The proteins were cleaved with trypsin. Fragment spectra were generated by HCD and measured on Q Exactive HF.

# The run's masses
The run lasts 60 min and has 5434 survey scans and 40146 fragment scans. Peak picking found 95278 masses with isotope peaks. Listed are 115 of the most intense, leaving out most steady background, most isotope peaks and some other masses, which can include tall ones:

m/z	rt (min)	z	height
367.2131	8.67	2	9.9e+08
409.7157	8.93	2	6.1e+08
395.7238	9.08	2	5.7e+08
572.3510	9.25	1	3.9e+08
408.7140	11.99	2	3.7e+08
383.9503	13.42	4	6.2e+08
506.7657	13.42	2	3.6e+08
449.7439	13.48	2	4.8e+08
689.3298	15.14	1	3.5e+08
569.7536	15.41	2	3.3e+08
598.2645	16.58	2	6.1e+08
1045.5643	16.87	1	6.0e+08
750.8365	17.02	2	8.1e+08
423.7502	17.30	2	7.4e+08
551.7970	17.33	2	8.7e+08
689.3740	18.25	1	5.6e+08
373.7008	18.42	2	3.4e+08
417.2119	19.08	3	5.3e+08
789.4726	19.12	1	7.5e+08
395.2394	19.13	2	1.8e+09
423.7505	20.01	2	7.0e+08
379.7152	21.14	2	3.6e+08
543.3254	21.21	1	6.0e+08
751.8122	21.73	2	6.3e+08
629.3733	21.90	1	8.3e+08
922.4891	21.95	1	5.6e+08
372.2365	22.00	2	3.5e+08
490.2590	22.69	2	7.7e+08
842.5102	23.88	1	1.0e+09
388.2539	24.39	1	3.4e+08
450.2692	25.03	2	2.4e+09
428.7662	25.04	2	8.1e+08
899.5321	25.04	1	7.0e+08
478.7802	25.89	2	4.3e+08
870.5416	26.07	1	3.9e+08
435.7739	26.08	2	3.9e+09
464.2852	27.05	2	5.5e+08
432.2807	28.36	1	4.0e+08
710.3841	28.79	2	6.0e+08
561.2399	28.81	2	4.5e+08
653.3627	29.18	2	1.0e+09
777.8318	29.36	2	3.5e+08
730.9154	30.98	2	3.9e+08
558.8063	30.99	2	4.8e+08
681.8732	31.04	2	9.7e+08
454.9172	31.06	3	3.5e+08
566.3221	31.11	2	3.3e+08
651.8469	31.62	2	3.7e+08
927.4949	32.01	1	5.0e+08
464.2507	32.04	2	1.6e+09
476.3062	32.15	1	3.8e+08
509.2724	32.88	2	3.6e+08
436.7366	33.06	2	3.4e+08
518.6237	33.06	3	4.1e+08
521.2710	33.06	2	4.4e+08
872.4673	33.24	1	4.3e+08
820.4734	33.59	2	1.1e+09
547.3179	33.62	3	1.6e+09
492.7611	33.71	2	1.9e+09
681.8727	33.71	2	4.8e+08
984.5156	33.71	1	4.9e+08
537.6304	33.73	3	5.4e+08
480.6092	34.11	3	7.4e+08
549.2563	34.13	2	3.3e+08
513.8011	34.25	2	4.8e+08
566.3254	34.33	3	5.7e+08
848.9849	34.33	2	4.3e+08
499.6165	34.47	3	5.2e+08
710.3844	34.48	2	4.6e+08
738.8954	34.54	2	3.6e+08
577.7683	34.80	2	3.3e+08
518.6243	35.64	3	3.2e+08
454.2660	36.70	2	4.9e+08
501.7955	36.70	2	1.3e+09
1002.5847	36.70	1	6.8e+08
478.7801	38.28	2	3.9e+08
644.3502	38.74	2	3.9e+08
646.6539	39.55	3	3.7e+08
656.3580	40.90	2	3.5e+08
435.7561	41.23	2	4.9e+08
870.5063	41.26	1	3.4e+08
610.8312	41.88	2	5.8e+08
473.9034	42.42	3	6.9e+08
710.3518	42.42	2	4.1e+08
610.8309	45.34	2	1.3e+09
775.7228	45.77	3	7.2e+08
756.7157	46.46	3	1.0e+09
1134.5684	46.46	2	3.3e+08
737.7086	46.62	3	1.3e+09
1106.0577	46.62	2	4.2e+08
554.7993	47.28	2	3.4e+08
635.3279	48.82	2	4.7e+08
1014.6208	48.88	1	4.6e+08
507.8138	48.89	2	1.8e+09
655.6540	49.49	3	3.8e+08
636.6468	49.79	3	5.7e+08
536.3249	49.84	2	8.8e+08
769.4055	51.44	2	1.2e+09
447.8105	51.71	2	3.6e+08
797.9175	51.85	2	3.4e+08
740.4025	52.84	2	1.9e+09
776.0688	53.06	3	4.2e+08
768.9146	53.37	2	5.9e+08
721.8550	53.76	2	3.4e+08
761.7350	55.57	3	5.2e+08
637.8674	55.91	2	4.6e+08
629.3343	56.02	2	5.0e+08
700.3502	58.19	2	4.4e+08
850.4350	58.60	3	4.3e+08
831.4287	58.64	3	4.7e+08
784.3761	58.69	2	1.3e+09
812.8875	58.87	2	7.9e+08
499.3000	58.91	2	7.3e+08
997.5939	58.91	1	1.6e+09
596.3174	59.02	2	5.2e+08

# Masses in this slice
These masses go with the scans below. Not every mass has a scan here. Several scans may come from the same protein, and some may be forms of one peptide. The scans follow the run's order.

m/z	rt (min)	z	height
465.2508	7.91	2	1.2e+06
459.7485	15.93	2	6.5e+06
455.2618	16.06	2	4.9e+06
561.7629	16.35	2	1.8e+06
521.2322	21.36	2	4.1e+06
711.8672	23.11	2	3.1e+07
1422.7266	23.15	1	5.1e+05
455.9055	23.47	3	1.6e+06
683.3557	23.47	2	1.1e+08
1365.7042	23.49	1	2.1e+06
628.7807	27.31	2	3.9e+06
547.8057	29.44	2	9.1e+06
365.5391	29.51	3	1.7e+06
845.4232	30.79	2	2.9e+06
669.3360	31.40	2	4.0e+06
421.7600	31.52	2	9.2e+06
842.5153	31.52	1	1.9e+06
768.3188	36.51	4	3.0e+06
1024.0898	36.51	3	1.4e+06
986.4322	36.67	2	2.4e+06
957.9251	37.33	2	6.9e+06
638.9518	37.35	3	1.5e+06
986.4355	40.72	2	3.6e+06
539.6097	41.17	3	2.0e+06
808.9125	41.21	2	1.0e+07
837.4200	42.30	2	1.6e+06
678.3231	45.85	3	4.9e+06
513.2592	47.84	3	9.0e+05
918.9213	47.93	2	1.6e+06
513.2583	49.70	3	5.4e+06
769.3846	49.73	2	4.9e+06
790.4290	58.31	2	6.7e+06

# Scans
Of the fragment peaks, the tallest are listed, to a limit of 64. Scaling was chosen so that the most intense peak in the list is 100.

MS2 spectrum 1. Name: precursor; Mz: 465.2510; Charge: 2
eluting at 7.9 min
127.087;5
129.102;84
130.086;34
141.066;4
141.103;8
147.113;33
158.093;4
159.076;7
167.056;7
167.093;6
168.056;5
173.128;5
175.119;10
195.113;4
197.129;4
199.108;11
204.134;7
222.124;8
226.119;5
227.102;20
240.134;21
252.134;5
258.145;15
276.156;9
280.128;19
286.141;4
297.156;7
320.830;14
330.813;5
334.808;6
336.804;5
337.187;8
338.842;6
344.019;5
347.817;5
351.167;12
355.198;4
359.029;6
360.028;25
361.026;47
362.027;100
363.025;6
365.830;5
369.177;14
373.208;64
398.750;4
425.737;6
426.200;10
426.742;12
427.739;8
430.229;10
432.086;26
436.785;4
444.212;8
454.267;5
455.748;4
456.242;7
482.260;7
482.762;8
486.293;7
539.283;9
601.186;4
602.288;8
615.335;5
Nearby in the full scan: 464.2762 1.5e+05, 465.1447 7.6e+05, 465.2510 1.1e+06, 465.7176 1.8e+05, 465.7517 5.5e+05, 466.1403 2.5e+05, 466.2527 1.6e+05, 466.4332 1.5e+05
Call: E(+57.02)KEIPEK
Match confidence: unlikely
Also possible: (+57.02)-EKEIPEK - unlikely; EK(+57.02)EIPEK - unlikely
The peaks do not settle the modification site.
Labelled peaks, taking the likeliest candidate: 129.102 is y1-H2O; 373.208 is y3; 130.086 is y1-NH3; 147.113 is y1; 258.145 is y2-H2O; 426.200 is b3-H2O; 276.156 is y2; 539.283 is b4-H2O; 444.212 is b3; 456.242 is parent-H2O^2; 486.293 is y4; 297.156 is b2-H2O; 159.076 is a1; 615.335 is y5; 355.198 is y3-H2O

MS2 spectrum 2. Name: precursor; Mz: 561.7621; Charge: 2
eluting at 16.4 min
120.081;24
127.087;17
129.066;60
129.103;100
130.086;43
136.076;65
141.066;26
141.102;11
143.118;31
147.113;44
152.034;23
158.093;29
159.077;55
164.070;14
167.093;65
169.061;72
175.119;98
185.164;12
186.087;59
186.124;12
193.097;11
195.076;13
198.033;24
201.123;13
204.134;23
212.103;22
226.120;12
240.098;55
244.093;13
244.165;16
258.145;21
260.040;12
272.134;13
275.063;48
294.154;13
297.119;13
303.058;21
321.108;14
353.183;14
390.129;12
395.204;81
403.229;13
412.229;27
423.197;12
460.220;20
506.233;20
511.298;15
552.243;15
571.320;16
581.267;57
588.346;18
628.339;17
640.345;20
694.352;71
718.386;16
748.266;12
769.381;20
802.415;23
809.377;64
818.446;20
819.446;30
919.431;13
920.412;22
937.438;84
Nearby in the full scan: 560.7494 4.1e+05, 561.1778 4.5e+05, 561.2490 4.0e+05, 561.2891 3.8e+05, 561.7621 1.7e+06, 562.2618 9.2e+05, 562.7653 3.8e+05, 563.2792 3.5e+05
Call: GQQDLE(+57.02)GYR
Match confidence: likely
Labelled peaks: 175.119 is y1; 937.438 is y7; 395.204 is y3; 169.061 is b2-NH3; 694.352 is y5; 136.076 is immonium Y; 809.377 is y6; 186.087 is b2; 581.267 is y4; 158.093 is a2; 920.412 is y7-NH3; 460.220 is y7-H2O^2; 919.431 is y7-H2O; 297.119 is b3-NH3

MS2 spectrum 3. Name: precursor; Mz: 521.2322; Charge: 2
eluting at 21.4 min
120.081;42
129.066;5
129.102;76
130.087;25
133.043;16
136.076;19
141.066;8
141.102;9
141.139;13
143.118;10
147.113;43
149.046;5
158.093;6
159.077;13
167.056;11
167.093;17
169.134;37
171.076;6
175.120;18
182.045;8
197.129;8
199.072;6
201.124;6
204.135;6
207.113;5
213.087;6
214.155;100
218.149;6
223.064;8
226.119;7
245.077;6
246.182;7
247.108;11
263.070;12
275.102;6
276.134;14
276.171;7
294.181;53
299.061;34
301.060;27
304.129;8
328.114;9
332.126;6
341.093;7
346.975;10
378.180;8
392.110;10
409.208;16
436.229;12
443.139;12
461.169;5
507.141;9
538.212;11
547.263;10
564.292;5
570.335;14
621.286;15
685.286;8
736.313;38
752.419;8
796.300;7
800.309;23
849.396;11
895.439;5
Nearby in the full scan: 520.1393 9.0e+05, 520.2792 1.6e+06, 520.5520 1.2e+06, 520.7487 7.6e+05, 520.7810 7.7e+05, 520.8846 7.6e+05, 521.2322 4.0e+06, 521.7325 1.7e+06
Call: (+57.02)-ALDM(+15.99)EDFK
Match confidence: probable
Labelled peaks: 214.155 is a2; 129.102 is y1-H2O; 294.181 is y2; 147.113 is y1; 120.081 is immonium F; 736.313 is y6-CH4SO; 130.087 is y1-NH3; 800.309 is y6; 409.208 is y3; 621.286 is y5-CH4SO; 849.396 is y7-CH4SO; 392.110 is internal-DM(+15.99)E; 507.141 is internal-DM(+15.99)ED; 685.286 is y5; 276.171 is y2-H2O; 129.066 is b1

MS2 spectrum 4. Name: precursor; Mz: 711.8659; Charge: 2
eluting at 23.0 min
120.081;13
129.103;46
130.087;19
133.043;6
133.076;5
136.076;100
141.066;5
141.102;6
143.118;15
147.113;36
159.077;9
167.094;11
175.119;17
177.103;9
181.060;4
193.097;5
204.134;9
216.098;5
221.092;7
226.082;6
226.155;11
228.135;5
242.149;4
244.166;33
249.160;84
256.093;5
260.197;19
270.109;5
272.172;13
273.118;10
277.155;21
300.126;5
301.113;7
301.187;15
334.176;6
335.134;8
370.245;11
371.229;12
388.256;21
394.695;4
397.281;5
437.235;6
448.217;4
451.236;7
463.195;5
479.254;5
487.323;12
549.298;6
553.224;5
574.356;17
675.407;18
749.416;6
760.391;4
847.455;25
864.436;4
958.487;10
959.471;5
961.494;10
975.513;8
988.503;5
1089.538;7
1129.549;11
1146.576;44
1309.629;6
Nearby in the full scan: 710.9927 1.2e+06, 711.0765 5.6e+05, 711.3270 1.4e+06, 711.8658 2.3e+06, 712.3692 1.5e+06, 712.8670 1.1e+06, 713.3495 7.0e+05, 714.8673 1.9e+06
Call: IYGNQD(+57.02)TSVQLK
Match confidence: probable
Labelled peaks: 136.076 is immonium Y; 249.160 is a2; 129.103 is y1-H2O; 1146.576 is y10; 147.113 is y1; 847.455 is y7; 388.256 is y3; 277.155 is b2; 260.197 is y2; 130.087 is y1-NH3; 675.407 is y6; 574.356 is y5; 371.229 is y3-NH3; 487.323 is y4; 370.245 is y3-H2O; 1129.549 is y10-NH3; 958.487 is y8-NH3; 273.118 is internal-QD(+57.02)-CO; 335.134 is internal-YGN; 975.513 is y8; 301.113 is internal-QD(+57.02); 221.092 is internal-YG; 334.176 is b3; 1309.629 is y11; 228.135 is internal-VQ; 193.097 is internal-YG-CO; 479.254 is y8-H2O^2; 463.195 is internal-YGNQ; 448.217 is b4; 242.149 is internal-QL

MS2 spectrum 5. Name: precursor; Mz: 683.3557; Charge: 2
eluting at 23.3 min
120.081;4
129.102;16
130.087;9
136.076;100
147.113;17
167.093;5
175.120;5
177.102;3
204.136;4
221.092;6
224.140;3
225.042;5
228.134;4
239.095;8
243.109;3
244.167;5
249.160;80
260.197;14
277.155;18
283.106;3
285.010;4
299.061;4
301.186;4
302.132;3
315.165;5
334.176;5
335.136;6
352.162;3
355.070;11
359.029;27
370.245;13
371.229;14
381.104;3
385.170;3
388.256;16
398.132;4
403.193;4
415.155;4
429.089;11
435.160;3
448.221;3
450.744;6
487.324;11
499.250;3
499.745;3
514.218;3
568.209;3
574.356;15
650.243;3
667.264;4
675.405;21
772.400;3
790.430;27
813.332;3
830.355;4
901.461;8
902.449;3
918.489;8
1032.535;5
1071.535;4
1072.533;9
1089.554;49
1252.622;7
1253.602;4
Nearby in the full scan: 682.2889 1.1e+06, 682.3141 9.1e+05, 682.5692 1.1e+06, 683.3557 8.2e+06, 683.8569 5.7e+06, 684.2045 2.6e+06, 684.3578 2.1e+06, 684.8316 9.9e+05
Against scan 4, the neutral mass is about 57.02 Da lighter. Recurring here: scan 4's b3, b4, y1, y2, y3, y4, y5 and y6. Shifted by that mass: scan 4's y7 to 790.430, y8 to 918.489, y10 to 1089.554, y11 to 1252.622.
Call: IYGNQDTSVQLK
Match confidence: confident
Labelled peaks: 136.076 is immonium Y; 249.160 is a2; 1089.554 is y10; 790.430 is y7; 675.405 is y6; 277.155 is b2; 147.113 is y1; 388.256 is y3; 129.102 is y1-H2O; 574.356 is y5; 260.197 is y2; 371.229 is y3-NH3; 370.245 is y3-H2O; 487.324 is y4; 1072.533 is y10-NH3; 130.087 is y1-NH3; 901.461 is y8-NH3; 918.489 is y8; 1252.622 is y11; 335.136 is internal-YGN; 221.092 is internal-YG; 450.744 is y8-H2O^2; 1032.535 is y9; 334.176 is b3; 315.165 is internal-SVQ; 415.155 is internal-GNQD; 1071.535 is y10-H2O; 228.134 is internal-VQ; 243.109 is internal-NQ; 448.221 is b4

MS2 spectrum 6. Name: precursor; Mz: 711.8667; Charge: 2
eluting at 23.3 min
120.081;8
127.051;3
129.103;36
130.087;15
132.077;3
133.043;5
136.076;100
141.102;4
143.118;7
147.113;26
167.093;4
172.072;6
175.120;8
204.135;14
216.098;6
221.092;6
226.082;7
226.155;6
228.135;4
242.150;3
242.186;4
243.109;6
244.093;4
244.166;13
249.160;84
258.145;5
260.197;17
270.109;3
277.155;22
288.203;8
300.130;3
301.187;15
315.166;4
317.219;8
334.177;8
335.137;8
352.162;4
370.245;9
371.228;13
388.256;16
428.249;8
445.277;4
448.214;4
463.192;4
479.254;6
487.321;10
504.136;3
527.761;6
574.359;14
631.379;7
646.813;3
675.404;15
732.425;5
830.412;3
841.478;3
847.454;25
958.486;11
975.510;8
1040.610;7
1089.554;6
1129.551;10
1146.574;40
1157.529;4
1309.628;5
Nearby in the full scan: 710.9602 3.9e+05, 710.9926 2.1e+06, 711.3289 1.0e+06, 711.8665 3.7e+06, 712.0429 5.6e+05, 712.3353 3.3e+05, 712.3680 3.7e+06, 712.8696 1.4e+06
Same precursor as scan 4 and at about the same time. Recurring here: scan 4's y3, y4, y5, y6, y7, y8, y10 and y11.
Call: IYGNQD(+57.02)TSVQLK
Match confidence: likely
Labelled peaks: 136.076 is immonium Y; 249.160 is a2; 1146.574 is y10; 129.103 is y1-H2O; 147.113 is y1; 847.454 is y7; 277.155 is b2; 260.197 is y2; 388.256 is y3; 675.404 is y6; 130.087 is y1-NH3; 574.359 is y5; 371.228 is y3-NH3; 958.486 is y8-NH3; 487.321 is y4; 1129.551 is y10-NH3; 370.245 is y3-H2O; 428.249 is internal-SVQL; 334.177 is b3; 975.510 is y8; 335.137 is internal-YGN; 1089.554 is y9; 172.072 is internal-GN; 243.109 is internal-NQ; 221.092 is internal-YG; 479.254 is y8-H2O^2; 1309.628 is y11; 463.192 is internal-YGNQ; 242.186 is y2-H2O; 228.135 is internal-VQ; 315.166 is internal-SVQ; 646.813 is y11-NH3^2; 242.150 is internal-QL; 300.130 is internal-GNQ

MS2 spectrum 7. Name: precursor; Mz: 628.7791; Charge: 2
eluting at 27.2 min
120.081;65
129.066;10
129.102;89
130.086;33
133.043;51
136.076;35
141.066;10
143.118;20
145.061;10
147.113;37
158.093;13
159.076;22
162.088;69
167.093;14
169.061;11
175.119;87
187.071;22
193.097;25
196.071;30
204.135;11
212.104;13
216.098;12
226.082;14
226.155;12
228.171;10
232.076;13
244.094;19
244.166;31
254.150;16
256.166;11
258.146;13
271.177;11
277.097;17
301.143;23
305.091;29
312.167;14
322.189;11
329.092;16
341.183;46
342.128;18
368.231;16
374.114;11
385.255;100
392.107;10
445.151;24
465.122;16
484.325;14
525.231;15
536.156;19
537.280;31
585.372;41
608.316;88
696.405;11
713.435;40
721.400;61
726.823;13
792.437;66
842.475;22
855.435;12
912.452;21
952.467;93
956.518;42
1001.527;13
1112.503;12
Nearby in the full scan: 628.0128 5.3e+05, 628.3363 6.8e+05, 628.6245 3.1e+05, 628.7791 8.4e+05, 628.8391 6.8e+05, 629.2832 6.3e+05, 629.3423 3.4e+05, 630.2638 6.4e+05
Call: (+57.02)-SC(+57.02)C(+57.02)AIASQFR
Match confidence: probable
Labelled peaks: 952.467 is y8; 608.316 is y5; 175.119 is y1; 792.437 is y7; 120.081 is immonium F; 721.400 is y6; 133.043 is immonium C(cam); 537.280 is y4; 305.091 is b2; 536.156 is b4; 277.097 is a2; 465.122 is b3; 158.093 is y1-NH3; 1112.503 is y9; 322.189 is y2; 256.166 is internal-AIA; 145.061 is b1; 392.107 is internal-C(+57.02)C(+57.02)A

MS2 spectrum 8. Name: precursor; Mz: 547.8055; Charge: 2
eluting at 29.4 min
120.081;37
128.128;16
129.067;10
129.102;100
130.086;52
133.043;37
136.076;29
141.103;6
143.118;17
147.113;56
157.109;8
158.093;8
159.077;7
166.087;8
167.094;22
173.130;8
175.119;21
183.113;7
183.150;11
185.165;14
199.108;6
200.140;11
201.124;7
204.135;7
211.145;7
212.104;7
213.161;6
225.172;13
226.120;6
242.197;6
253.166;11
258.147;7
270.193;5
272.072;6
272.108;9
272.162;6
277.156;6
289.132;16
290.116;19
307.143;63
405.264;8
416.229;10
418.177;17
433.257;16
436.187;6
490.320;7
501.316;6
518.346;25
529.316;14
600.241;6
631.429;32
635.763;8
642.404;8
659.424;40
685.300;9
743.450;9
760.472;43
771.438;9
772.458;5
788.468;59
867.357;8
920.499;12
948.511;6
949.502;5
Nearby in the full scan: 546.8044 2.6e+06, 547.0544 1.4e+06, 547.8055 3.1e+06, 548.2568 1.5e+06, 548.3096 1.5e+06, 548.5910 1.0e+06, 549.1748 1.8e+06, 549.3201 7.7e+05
Call: RIYLLEC(+57.02)K
Match confidence: confident
Labelled peaks: 129.102 is y1-H2O; 307.143 is y2; 788.468 is b6; 147.113 is y1; 130.086 is y1-NH3; 760.472 is a6; 659.424 is b5; 133.043 is immonium C(cam); 631.429 is a5; 136.076 is immonium Y; 290.116 is y2-NH3; 418.177 is y3-H2O; 289.132 is y2-H2O; 433.257 is b3; 529.316 is b4-NH3; 920.499 is y7-H2O; 253.166 is b2-NH3; 416.229 is b3-NH3; 771.438 is b6-NH3; 642.404 is b5-NH3; 405.264 is a3; 242.197 is a2; 436.187 is y3; 277.156 is internal-IY; 270.193 is b2

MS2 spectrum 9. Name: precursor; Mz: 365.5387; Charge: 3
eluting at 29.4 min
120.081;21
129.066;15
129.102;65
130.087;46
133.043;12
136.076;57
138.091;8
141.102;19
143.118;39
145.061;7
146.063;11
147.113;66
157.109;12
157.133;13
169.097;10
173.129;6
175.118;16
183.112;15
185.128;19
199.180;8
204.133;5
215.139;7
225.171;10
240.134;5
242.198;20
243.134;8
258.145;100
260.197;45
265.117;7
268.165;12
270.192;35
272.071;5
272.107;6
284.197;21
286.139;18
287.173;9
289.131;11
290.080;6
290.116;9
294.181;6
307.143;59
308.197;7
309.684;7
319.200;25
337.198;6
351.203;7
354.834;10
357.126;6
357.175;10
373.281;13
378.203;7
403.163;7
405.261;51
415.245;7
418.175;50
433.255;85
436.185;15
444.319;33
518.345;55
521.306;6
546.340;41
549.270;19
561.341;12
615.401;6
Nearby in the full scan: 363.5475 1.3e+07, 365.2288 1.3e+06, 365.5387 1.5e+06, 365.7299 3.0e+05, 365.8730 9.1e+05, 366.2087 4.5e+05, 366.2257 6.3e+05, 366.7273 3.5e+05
The same neutral mass as scan 8, in a different charge state and at about the same time. The peaks in common include scan 8's b2, b3, y1, y2 and y3.
Call: RIYLLEC(+57.02)K
Match confidence: confident
Labelled peaks: 433.255 is b3; 147.113 is y1; 129.102 is y1-H2O; 307.143 is y2; 136.076 is immonium Y; 518.345 is a4; 405.261 is a3; 418.175 is y3-H2O; 130.087 is y1-NH3; 546.340 is b4; 270.192 is b2; 242.198 is a2; 549.270 is y4; 436.185 is y3; 133.043 is immonium C(cam); 289.131 is y2-H2O; 290.116 is y2-NH3; 243.134 is internal-LE; 215.139 is internal-LE-CO; 415.245 is b3-H2O; 403.163 is internal-LEC(+57.02); 290.080 is internal-EC(+57.02); 272.071 is internal-EC(+57.02)-H2O

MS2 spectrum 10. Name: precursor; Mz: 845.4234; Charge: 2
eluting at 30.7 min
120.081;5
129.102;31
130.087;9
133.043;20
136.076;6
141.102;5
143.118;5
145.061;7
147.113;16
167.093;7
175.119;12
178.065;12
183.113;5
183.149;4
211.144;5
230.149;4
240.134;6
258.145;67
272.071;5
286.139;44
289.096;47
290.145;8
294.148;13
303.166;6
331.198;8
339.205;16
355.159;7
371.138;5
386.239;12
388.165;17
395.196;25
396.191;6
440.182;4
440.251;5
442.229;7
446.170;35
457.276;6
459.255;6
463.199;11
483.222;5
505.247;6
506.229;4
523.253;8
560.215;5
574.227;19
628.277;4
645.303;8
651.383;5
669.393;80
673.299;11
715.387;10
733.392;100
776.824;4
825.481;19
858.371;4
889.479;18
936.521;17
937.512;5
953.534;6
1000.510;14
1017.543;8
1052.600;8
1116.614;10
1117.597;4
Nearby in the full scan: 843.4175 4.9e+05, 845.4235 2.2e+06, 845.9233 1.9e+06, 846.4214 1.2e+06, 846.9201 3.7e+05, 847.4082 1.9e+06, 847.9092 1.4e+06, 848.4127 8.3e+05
Call: (+57.02)-DLC(+57.02)QVQGVPLQTM(+15.99)K
Match confidence: possible
Also possible: D(+57.02)LC(+57.02)QVQGVPLQTM(+15.99)K - unlikely
The peaks do not settle the modification site.
Labelled peaks, taking the likeliest candidate: 733.392 is y6; 669.393 is y6-CH4SO; 258.145 is a2; 289.096 is internal-C(+57.02)Q; 286.139 is b2; 446.170 is b3; 129.102 is y1-H2O; 395.196 is y3; 133.043 is immonium C(cam); 574.227 is b4; 825.481 is y8-CH4SO; 889.479 is y8; 388.165 is internal-C(+57.02)QV; 147.113 is y1; 339.205 is internal-PLQ; 1000.510 is y9-NH3; 294.148 is y2; 673.299 is b5; 1116.614 is y10; 715.387 is y6-H2O; 130.087 is y1-NH3; 523.253 is y4; 1017.543 is y9; 645.303 is a5; 331.198 is y3-CH4SO; 145.061 is a1; 505.247 is y4-H2O; 459.255 is y4-CH4SO; 211.144 is internal-PL; 440.251 is internal-PLQT; 183.149 is internal-PL-CO; 506.229 is y4-NH3; 230.149 is y2-CH4SO; 858.371 is b7

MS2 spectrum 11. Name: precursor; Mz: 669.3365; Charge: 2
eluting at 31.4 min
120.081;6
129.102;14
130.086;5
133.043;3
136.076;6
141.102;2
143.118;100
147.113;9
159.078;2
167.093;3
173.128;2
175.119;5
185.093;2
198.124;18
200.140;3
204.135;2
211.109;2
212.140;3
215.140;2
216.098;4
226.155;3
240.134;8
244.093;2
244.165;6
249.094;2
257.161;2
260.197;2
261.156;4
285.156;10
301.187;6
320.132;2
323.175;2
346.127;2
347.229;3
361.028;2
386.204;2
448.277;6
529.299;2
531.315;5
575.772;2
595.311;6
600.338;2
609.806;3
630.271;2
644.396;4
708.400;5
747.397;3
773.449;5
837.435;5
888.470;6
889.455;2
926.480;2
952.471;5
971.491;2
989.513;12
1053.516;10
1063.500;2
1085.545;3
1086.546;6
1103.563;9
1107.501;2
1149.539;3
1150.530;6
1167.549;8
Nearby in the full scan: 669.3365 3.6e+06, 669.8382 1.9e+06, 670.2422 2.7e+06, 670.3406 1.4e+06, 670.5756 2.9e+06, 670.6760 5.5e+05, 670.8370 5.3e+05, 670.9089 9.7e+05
Call: (+57.02)-INTDEIM(+15.99)TSLK
Match confidence: probable
Labelled peaks: 143.118 is a1; 129.102 is y1-H2O; 989.513 is y9-CH4SO; 285.156 is b2; 1053.516 is y9; 147.113 is y1; 1103.563 is y10-CH4SO; 1167.549 is y10; 595.311 is y5; 888.470 is y8-CH4SO; 448.277 is y4; 1150.530 is y10-NH3; 531.315 is y5-CH4SO; 952.471 is y8; 837.435 is y7; 708.400 is y6; 130.086 is y1-NH3; 216.098 is internal-NT; 644.396 is y6-CH4SO; 347.229 is y3; 1149.539 is y10-H2O; 386.204 is b3; 257.161 is a2; 630.271 is b5; 575.772 is y10-NH3^2; 346.127 is internal-TDE; 260.197 is y2

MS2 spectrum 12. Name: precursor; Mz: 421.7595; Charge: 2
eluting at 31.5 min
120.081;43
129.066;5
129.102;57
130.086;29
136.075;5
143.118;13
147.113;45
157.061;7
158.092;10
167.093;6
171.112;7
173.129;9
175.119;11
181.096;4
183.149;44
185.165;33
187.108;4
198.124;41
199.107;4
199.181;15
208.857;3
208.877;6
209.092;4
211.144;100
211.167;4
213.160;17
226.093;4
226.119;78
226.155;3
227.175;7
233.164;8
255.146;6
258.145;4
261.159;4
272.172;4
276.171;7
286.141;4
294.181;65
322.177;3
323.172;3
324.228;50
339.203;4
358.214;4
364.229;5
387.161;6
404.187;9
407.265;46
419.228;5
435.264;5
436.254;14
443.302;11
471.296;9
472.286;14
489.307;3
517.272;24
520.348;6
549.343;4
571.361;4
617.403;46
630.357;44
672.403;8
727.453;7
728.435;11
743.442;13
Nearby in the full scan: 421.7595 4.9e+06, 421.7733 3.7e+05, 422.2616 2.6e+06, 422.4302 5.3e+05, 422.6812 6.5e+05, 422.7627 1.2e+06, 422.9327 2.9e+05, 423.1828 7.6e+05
Call: VATVSLPR
Match confidence: probable
Labelled peaks: 472.286 is y4; 143.118 is a2; 743.442 is y7; 175.119 is y1; 158.092 is y1-NH3; 672.403 is y6; 171.112 is b2; 255.146 is y2-NH3; 272.172 is y2; 571.361 is y5

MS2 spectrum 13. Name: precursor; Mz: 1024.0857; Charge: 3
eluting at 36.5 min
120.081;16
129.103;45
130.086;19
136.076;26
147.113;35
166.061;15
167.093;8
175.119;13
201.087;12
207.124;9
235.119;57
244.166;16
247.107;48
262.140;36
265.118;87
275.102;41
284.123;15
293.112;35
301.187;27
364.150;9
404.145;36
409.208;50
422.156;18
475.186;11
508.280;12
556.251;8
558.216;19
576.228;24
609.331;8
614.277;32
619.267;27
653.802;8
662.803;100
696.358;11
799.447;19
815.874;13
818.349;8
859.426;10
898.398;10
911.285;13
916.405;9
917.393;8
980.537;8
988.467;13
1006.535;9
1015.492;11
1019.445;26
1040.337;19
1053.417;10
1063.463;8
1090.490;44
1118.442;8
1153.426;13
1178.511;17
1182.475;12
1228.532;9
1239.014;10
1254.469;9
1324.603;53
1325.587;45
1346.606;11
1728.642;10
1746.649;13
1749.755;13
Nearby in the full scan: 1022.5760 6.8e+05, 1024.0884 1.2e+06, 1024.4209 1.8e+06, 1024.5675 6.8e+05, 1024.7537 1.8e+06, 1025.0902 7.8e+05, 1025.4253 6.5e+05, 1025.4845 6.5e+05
Call: EYEATLEEC(+57.02)C(+57.02)AKDDQ(+0.98)HAC(+57.02)YSTVFDK
Match confidence: probable
Labelled peaks: 265.118 is a2; 409.208 is y3; 129.103 is y1-H2O; 1090.490 is y9; 275.102 is b2-H2O; 262.140 is y2; 404.145 is b3-H2O; 293.112 is b2; 147.113 is y1; 614.277 is y10^2; 136.076 is immonium Y; 1019.445 is y8; 576.228 is b5-H2O; 130.086 is y1-NH3; 422.156 is b3; 120.081 is immonium F; 508.280 is y4; 201.087 is internal-EA; 1182.475 is y19^2; 696.358 is y6; 475.186 is b4-H2O; 1053.417 is y17^2; 1239.014 is y20^2; 859.426 is y7; 364.150 is internal-YEA; 818.349 is b7-H2O; 609.331 is y5

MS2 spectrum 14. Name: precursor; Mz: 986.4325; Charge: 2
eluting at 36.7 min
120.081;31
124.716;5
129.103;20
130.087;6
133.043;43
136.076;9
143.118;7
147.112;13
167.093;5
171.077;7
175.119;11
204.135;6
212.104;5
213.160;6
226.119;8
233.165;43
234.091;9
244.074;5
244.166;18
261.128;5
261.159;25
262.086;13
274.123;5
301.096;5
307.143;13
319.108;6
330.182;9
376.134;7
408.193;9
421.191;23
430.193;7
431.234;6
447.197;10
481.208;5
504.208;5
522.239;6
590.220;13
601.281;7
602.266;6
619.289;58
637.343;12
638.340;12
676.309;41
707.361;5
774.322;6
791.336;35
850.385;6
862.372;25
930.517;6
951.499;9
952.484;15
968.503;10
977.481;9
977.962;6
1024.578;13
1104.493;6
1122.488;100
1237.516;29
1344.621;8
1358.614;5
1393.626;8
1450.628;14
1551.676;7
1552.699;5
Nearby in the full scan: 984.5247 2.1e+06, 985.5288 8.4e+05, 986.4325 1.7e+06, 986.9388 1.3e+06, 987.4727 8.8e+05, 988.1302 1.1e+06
Call: FLC(+57.02)TGGVDPYAD(+57.02)PNTC(+57.02)K
Match confidence: likely
Labelled peaks: 1122.488 is y9; 619.289 is y5; 133.043 is immonium C(cam); 233.165 is a2; 791.336 is y6; 120.081 is immonium F; 1237.516 is y10; 862.372 is y7; 261.159 is b2; 421.191 is b3; 129.103 is y1-H2O; 1450.628 is b13; 147.112 is y1; 262.086 is internal-C(+57.02)T; 307.143 is y2; 136.076 is immonium Y; 408.193 is y3; 234.091 is internal-C(+57.02)T-CO; 1551.676 is y14; 601.281 is y5-H2O; 130.087 is y1-NH3; 319.108 is internal-C(+57.02)TG; 522.239 is b4; 602.266 is y5-NH3; 850.385 is b8; 504.208 is internal-PYAD(+57.02); 274.123 is internal-LC(+57.02); 301.096 is internal-C(+57.02)TG-H2O; 212.104 is internal-PN; 244.074 is internal-C(+57.02)T-H2O

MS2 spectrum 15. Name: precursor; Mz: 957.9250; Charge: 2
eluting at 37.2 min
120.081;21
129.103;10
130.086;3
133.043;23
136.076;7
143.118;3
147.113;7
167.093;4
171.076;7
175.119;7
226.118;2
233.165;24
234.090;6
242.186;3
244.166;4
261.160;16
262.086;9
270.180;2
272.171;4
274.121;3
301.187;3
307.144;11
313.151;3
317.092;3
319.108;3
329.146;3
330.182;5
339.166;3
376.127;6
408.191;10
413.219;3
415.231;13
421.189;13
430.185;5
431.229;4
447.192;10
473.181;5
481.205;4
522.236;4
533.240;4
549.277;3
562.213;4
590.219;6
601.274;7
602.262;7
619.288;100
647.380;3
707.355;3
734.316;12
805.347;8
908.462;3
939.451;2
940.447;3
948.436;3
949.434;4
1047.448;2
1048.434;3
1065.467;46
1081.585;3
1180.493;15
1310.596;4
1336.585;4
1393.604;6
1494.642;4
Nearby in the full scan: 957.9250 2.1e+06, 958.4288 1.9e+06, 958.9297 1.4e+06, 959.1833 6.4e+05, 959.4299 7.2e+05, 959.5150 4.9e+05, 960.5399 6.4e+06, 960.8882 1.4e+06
Call: FLC(+57.02)TGGVDPYADPNTC(+57.02)K
Match confidence: confident
Labelled peaks: 619.288 is y5; 1065.467 is y9; 233.165 is a2; 133.043 is immonium C(cam); 120.081 is immonium F; 261.160 is b2; 1180.493 is y10; 421.189 is b3; 734.316 is y6; 307.144 is y2; 408.191 is y3; 129.103 is y1-H2O; 262.086 is internal-C(+57.02)T; 805.347 is y7; 147.113 is y1; 601.274 is y5-H2O; 136.076 is immonium Y; 602.262 is y5-NH3; 1393.604 is b13; 234.090 is internal-C(+57.02)T-CO; 376.127 is internal-NTC(+57.02); 473.181 is internal-PNTC(+57.02); 1494.642 is y14; 1336.585 is y12; 533.240 is y9^2; 522.236 is b4; 313.151 is internal-PNT; 130.086 is y1-NH3; 1048.434 is y9-NH3; 329.146 is internal-GGVD; 319.108 is internal-C(+57.02)TG; 274.121 is internal-LC(+57.02); 1047.448 is y9-H2O

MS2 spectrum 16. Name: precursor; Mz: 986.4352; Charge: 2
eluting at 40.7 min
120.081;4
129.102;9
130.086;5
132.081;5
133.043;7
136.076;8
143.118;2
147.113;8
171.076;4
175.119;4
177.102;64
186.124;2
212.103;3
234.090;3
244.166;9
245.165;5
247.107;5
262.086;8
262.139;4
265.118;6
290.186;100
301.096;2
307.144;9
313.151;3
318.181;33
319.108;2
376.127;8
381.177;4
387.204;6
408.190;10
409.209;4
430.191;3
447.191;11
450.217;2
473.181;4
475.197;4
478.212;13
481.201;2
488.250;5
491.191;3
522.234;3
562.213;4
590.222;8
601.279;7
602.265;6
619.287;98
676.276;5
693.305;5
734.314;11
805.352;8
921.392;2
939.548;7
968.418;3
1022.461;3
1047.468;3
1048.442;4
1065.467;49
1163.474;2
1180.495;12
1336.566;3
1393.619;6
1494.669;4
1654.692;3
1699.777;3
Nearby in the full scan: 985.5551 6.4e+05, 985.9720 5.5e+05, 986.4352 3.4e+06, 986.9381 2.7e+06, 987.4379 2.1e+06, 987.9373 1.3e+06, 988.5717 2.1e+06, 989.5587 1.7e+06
Against scan 15, the neutral mass is about 57.02 Da heavier. The peaks in common include scan 15's y1, y2, y3, y5, y6, y7, y9 and y10. Shifted by that mass: that scan's b2 to 318.181, b3 to 478.212.
Call: (+57.02)-FLC(+57.02)TGGVDPYADPNTC(+57.02)K
Match confidence: likely
Labelled peaks: 290.186 is a2; 619.287 is y5; 177.102 is a1; 1065.467 is y9; 318.181 is b2; 478.212 is b3; 1180.495 is y10; 734.314 is y6; 447.191 is internal-DPYA; 408.190 is y3; 307.144 is y2; 129.102 is y1-H2O; 147.113 is y1; 805.352 is y7; 262.086 is internal-C(+57.02)T; 136.076 is immonium Y; 376.127 is internal-NTC(+57.02); 133.043 is immonium C(cam); 601.279 is y5-H2O; 602.265 is y5-NH3; 693.305 is b6; 130.086 is y1-NH3; 473.181 is internal-PNTC(+57.02); 120.081 is immonium F; 1048.442 is y9-NH3; 1654.692 is y15; 234.090 is internal-C(+57.02)T-CO; 522.234 is y4; 968.418 is y8; 313.151 is internal-PNT; 212.103 is internal-PN; 450.217 is a3; 319.108 is internal-C(+57.02)TG; 301.096 is internal-C(+57.02)TG-H2O; 1163.474 is y10-NH3

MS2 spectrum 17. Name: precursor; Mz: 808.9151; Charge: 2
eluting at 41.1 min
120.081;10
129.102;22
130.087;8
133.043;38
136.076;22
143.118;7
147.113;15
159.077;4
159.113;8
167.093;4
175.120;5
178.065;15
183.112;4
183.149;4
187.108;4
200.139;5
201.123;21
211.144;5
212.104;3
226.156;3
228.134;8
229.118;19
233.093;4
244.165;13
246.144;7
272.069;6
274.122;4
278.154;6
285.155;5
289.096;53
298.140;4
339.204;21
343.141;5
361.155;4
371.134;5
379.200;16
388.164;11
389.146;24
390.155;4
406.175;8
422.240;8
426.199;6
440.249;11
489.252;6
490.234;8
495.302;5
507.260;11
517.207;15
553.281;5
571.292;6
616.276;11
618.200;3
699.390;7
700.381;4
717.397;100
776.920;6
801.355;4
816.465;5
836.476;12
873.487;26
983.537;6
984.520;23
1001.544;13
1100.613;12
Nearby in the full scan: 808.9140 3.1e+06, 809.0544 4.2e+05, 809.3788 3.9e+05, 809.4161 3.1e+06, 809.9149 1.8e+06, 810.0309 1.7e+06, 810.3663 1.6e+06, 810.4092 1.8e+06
Call: DLC(+57.02)QVQGVPLQTMK
Match confidence: confident
Labelled peaks: 717.397 is y6; 289.096 is internal-C(+57.02)Q; 133.043 is immonium C(cam); 873.487 is y8; 389.146 is b3; 984.520 is y9-NH3; 129.102 is y1-H2O; 339.204 is internal-PLQ; 201.123 is a2; 229.118 is b2; 379.200 is y3; 147.113 is y1; 517.207 is b4; 1001.544 is y9; 1100.613 is y10; 440.249 is internal-PLQT; 388.164 is internal-C(+57.02)QV; 507.260 is y4; 616.276 is b5; 490.234 is y4-NH3; 130.087 is y1-NH3; 228.134 is internal-QV; 699.390 is y6-H2O; 983.537 is y9-H2O; 571.292 is internal-PLQTM; 278.154 is y2; 489.252 is y4-H2O; 211.144 is internal-PL; 816.465 is y7; 371.134 is b3-H2O; 285.155 is internal-VQG; 200.139 is internal-QV-CO; 801.355 is b7; 183.149 is internal-PL-CO; 274.122 is internal-LC(+57.02); 361.155 is a3

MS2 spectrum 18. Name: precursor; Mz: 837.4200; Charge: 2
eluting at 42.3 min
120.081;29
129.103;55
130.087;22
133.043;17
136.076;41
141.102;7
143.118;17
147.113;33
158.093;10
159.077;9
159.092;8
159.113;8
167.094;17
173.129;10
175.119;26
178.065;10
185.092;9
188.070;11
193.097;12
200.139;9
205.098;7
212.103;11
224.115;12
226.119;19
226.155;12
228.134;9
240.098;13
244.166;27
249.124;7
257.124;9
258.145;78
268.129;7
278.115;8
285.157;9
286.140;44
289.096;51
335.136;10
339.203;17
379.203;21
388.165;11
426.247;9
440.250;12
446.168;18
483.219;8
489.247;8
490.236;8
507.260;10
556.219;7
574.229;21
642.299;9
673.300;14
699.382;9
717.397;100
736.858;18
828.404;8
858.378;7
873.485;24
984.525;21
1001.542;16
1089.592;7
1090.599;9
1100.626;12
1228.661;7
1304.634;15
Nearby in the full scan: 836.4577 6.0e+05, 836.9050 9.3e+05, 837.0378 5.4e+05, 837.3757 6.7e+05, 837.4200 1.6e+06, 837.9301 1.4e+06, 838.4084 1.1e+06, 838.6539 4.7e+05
Call: (+57.02)-DLC(+57.02)QVQGVPLQTMK
Match confidence: possible
Also possible: D(+57.02)LC(+57.02)QVQGVPLQTMK - unlikely
The peaks do not settle the modification site.
Labelled peaks, taking the likeliest candidate: 717.397 is y6; 258.145 is a2; 129.103 is y1-H2O; 289.096 is internal-C(+57.02)Q; 286.140 is b2; 147.113 is y1; 873.485 is y8; 130.087 is y1-NH3; 379.203 is y3; 574.229 is b4; 984.525 is y9-NH3; 446.168 is b3; 133.043 is immonium C(cam); 339.203 is internal-PLQ; 1001.542 is y9; 673.300 is b5; 440.250 is internal-PLQT; 1100.626 is y10; 388.165 is internal-C(+57.02)QV; 507.260 is y4; 699.382 is y6-H2O; 200.139 is internal-QV-CO; 228.134 is internal-QV; 285.157 is internal-VQG; 828.404 is parent-H2O^2; 490.236 is y4-NH3; 489.247 is y4-H2O; 858.378 is b7; 556.219 is b4-H2O; 268.129 is b2-H2O; 1228.661 is y11

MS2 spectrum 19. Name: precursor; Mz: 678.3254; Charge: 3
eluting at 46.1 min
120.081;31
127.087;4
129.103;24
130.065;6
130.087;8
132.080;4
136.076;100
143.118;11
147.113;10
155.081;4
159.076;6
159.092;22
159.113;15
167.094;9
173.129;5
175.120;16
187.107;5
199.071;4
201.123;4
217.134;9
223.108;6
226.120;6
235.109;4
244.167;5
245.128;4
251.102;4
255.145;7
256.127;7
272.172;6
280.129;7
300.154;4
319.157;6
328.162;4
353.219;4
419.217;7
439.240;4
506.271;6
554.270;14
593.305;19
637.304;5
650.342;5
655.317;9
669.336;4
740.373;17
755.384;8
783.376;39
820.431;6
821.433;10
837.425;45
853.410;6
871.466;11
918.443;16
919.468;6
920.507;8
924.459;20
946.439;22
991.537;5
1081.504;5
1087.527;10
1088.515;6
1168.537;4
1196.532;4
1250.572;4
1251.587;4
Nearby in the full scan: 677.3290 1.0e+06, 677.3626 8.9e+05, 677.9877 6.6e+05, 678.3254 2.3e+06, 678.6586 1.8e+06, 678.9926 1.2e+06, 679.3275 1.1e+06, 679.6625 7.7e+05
Call: (+57.02)-RPQDTQYYSPFSSFPR
Match confidence: likely
Also possible: RPQD(+57.02)TQYYSPFSSFPR - unlikely
The peaks do not settle the modification site.
Labelled peaks, taking the likeliest candidate: 136.076 is immonium Y; 837.425 is y7; 783.376 is b6; 120.081 is immonium F; 946.439 is b7; 924.459 is y8; 593.305 is y5; 740.373 is y6; 918.443 is a7; 175.120 is y1; 554.270 is b4; 1087.527 is y9; 655.317 is b5; 755.384 is a6; 255.145 is y2-NH3; 419.217 is y7^2; 272.172 is y2; 506.271 is y4; 223.108 is internal-YS-CO; 319.157 is b5-H2O^2; 226.120 is internal-PQ; 637.304 is b5-H2O; 1168.537 is a9; 245.128 is y4-NH3^2; 251.102 is internal-YS; 1196.532 is b9; 235.109 is internal-FS; 328.162 is b5^2; 439.240 is b3

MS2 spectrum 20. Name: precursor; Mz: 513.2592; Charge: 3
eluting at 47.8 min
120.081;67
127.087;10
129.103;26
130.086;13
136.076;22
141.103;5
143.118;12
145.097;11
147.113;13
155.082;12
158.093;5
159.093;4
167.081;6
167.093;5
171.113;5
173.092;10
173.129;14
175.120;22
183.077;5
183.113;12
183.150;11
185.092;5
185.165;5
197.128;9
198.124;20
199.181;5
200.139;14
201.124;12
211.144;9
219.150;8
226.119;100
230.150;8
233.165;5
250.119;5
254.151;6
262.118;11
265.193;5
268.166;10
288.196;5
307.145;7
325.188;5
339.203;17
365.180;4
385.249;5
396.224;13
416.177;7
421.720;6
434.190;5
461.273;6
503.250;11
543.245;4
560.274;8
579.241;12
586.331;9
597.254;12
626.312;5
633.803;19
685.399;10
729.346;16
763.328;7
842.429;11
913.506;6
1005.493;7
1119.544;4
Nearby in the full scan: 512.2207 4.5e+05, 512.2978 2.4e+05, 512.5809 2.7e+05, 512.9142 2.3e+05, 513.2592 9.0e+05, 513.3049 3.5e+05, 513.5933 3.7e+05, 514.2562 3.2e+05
Call: ATVFNYLSH(+57.02)C(+57.02)IR
Match confidence: likely
Labelled peaks: 120.081 is immonium F; 136.076 is immonium Y; 175.120 is y1; 633.803 is y9^2; 729.346 is y5; 155.082 is b2-H2O; 145.097 is a2; 842.429 is y6; 503.250 is y7^2; 173.092 is b2; 560.274 is y8^2; 1005.493 is y7; 421.720 is y6^2; 254.151 is b3-H2O; 158.093 is y1-NH3; 1119.544 is y8; 365.180 is y5^2

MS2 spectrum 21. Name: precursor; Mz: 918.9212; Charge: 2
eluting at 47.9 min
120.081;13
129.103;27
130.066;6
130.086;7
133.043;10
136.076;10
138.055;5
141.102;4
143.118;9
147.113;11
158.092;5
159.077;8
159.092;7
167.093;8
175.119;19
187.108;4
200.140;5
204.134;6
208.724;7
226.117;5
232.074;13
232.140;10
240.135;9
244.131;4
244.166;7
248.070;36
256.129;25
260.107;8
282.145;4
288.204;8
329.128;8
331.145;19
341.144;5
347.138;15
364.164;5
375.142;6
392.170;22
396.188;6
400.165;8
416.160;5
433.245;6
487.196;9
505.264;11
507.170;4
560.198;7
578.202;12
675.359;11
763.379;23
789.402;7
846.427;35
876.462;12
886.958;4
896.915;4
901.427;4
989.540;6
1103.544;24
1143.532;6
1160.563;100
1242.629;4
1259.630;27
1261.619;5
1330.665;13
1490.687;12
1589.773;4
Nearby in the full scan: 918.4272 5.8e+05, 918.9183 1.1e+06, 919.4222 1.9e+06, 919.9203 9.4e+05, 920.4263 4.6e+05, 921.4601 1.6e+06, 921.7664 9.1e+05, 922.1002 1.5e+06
Call: SC(+57.02)VC(+57.02)AVGWAGNGLIC(+57.02)GR
Match confidence: confident
Labelled peaks: 1160.563 is y11; 248.070 is b2; 846.427 is y8; 1259.630 is y12; 1103.544 is y10; 392.170 is y3; 175.119 is y1; 331.145 is internal-VC(+57.02)A; 347.138 is b3; 1330.665 is y13; 232.074 is internal-C(+57.02)A; 1490.687 is y14; 578.202 is b5; 675.359 is y6; 232.140 is y2; 133.043 is immonium C(cam); 260.107 is internal-C(+57.02)V; 329.128 is b3-H2O; 159.092 is immonium W; 789.402 is y7; 560.198 is b5-H2O; 1143.532 is y11-NH3; 375.142 is y3-NH3; 158.092 is y1-NH3; 507.170 is b4; 1589.773 is y15

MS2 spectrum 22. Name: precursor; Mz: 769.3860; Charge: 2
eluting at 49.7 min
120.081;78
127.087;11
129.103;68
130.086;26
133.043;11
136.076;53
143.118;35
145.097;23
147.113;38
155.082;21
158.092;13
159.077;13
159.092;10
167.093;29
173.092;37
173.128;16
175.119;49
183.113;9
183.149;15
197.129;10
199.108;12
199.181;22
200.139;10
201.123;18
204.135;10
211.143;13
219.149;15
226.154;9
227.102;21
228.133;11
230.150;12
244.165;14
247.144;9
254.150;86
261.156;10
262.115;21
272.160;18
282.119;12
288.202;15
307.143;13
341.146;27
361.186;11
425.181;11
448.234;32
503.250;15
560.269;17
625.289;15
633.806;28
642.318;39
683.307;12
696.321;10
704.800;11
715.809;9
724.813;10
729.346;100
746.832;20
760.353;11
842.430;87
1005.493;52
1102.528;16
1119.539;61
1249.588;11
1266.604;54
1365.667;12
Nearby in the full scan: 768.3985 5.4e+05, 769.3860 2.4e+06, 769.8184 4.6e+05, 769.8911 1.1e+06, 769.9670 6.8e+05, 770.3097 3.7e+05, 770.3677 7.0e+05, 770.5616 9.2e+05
Call: ATVFNYLSH(+57.02)C(+57.02)IR
Match confidence: probable
Labelled peaks: 729.346 is y5; 842.430 is y6; 254.150 is b3-H2O; 120.081 is immonium F; 1119.539 is y8; 1266.604 is y9; 136.076 is immonium Y; 1005.493 is y7; 175.119 is y1; 642.318 is y4; 173.092 is b2; 448.234 is y3; 633.806 is y9^2; 145.097 is a2; 155.082 is b2-H2O; 272.160 is b3; 201.123 is internal-TV; 560.269 is y8^2; 173.128 is internal-TV-CO; 625.289 is y4-NH3; 219.149 is internal-VF-CO; 288.202 is y2; 503.250 is y7^2; 244.165 is a3; 158.092 is y1-NH3; 1365.667 is y10; 282.119 is internal-SH(+57.02); 133.043 is immonium C(cam); 1249.588 is y9-NH3; 425.181 is internal-FNY; 361.186 is internal-VFN; 183.113 is internal-TV-H2O; 247.144 is internal-VF

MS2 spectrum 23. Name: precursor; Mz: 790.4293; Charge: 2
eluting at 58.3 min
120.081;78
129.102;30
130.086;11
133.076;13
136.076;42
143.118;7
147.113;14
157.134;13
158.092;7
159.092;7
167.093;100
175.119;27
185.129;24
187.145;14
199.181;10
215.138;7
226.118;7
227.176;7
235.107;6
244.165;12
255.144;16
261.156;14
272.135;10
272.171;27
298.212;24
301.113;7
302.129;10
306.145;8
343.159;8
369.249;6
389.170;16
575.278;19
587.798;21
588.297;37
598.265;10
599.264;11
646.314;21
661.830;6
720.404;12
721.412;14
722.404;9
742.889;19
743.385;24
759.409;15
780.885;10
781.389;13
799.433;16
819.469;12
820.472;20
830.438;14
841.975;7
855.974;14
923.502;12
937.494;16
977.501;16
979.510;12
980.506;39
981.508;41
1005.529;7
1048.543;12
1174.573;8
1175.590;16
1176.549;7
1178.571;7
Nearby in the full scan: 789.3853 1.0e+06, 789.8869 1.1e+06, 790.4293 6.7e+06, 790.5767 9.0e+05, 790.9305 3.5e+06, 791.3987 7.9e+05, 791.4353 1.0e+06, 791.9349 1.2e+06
Call: ALLAYAFALAGD(+57.02)QAK
Match confidence: likely
Labelled peaks: 120.081 is immonium F; 136.076 is immonium Y; 129.102 is y1-H2O; 185.129 is b2; 298.212 is b3; 646.314 is y6; 575.278 is y5; 977.501 is y9; 759.409 is y7; 830.438 is y8; 147.113 is y1; 157.134 is a2; 1048.543 is y10; 130.086 is y1-NH3; 306.145 is internal-AYA; 301.113 is internal-AGD(+57.02); 369.249 is b4

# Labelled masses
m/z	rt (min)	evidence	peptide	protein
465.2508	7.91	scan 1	E(+57.02)KEIPEK (only a guess)	-
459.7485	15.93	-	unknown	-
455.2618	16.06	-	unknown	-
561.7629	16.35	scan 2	GQQDLE(+57.02)GYR (uncertain)	-
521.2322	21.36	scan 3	(+57.02)-ALDM(+15.99)EDFK	-
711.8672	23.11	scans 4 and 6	IYGNQD(+57.02)TSVQLK	-
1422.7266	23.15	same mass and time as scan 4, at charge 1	IYGNQD(+57.02)TSVQLK	-
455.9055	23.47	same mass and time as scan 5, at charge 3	IYGNQDTSVQLK	-
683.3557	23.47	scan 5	IYGNQDTSVQLK	-
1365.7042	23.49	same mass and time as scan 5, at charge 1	IYGNQDTSVQLK	-
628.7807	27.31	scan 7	(+57.02)-SC(+57.02)C(+57.02)AIASQFR	-
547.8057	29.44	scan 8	RIYLLEC(+57.02)K	-
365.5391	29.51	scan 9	RIYLLEC(+57.02)K	-
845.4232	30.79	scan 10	(+57.02)-DLC(+57.02)QVQGVPLQTM(+15.99)K (uncertain)	-
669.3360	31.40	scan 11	(+57.02)-INTDEIM(+15.99)TSLK	-
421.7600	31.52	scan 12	VATVSLPR	Trypsin (P00761) of Sus scrofa, a contaminant
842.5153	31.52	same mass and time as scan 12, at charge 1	VATVSLPR	Trypsin (P00761) of Sus scrofa, a contaminant
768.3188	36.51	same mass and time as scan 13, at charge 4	EYEATLEEC(+57.02)C(+57.02)AKDDQ(+0.98)HAC(+57.02)YSTVFDK	-
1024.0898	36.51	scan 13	EYEATLEEC(+57.02)C(+57.02)AKDDQ(+0.98)HAC(+57.02)YSTVFDK	-
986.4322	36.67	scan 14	FLC(+57.02)TGGVDPYAD(+57.02)PNTC(+57.02)K (uncertain)	-
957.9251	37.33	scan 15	FLC(+57.02)TGGVDPYADPNTC(+57.02)K	-
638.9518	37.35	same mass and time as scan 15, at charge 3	FLC(+57.02)TGGVDPYADPNTC(+57.02)K	-
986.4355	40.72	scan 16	(+57.02)-FLC(+57.02)TGGVDPYADPNTC(+57.02)K (uncertain)	-
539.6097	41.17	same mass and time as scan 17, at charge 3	DLC(+57.02)QVQGVPLQTMK	-
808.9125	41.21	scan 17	DLC(+57.02)QVQGVPLQTMK	-
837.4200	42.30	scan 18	(+57.02)-DLC(+57.02)QVQGVPLQTMK (only a guess)	-
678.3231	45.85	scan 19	(+57.02)-RPQDTQYYSPFSSFPR (uncertain)	-
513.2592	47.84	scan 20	ATVFNYLSH(+57.02)C(+57.02)IR (uncertain)	-
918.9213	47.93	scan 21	SC(+57.02)VC(+57.02)AVGWAGNGLIC(+57.02)GR	-
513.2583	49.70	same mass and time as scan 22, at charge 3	ATVFNYLSH(+57.02)C(+57.02)IR	-
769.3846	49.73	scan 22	ATVFNYLSH(+57.02)C(+57.02)IR	-
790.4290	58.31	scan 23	ALLAYAFALAGD(+57.02)QAK (uncertain)	-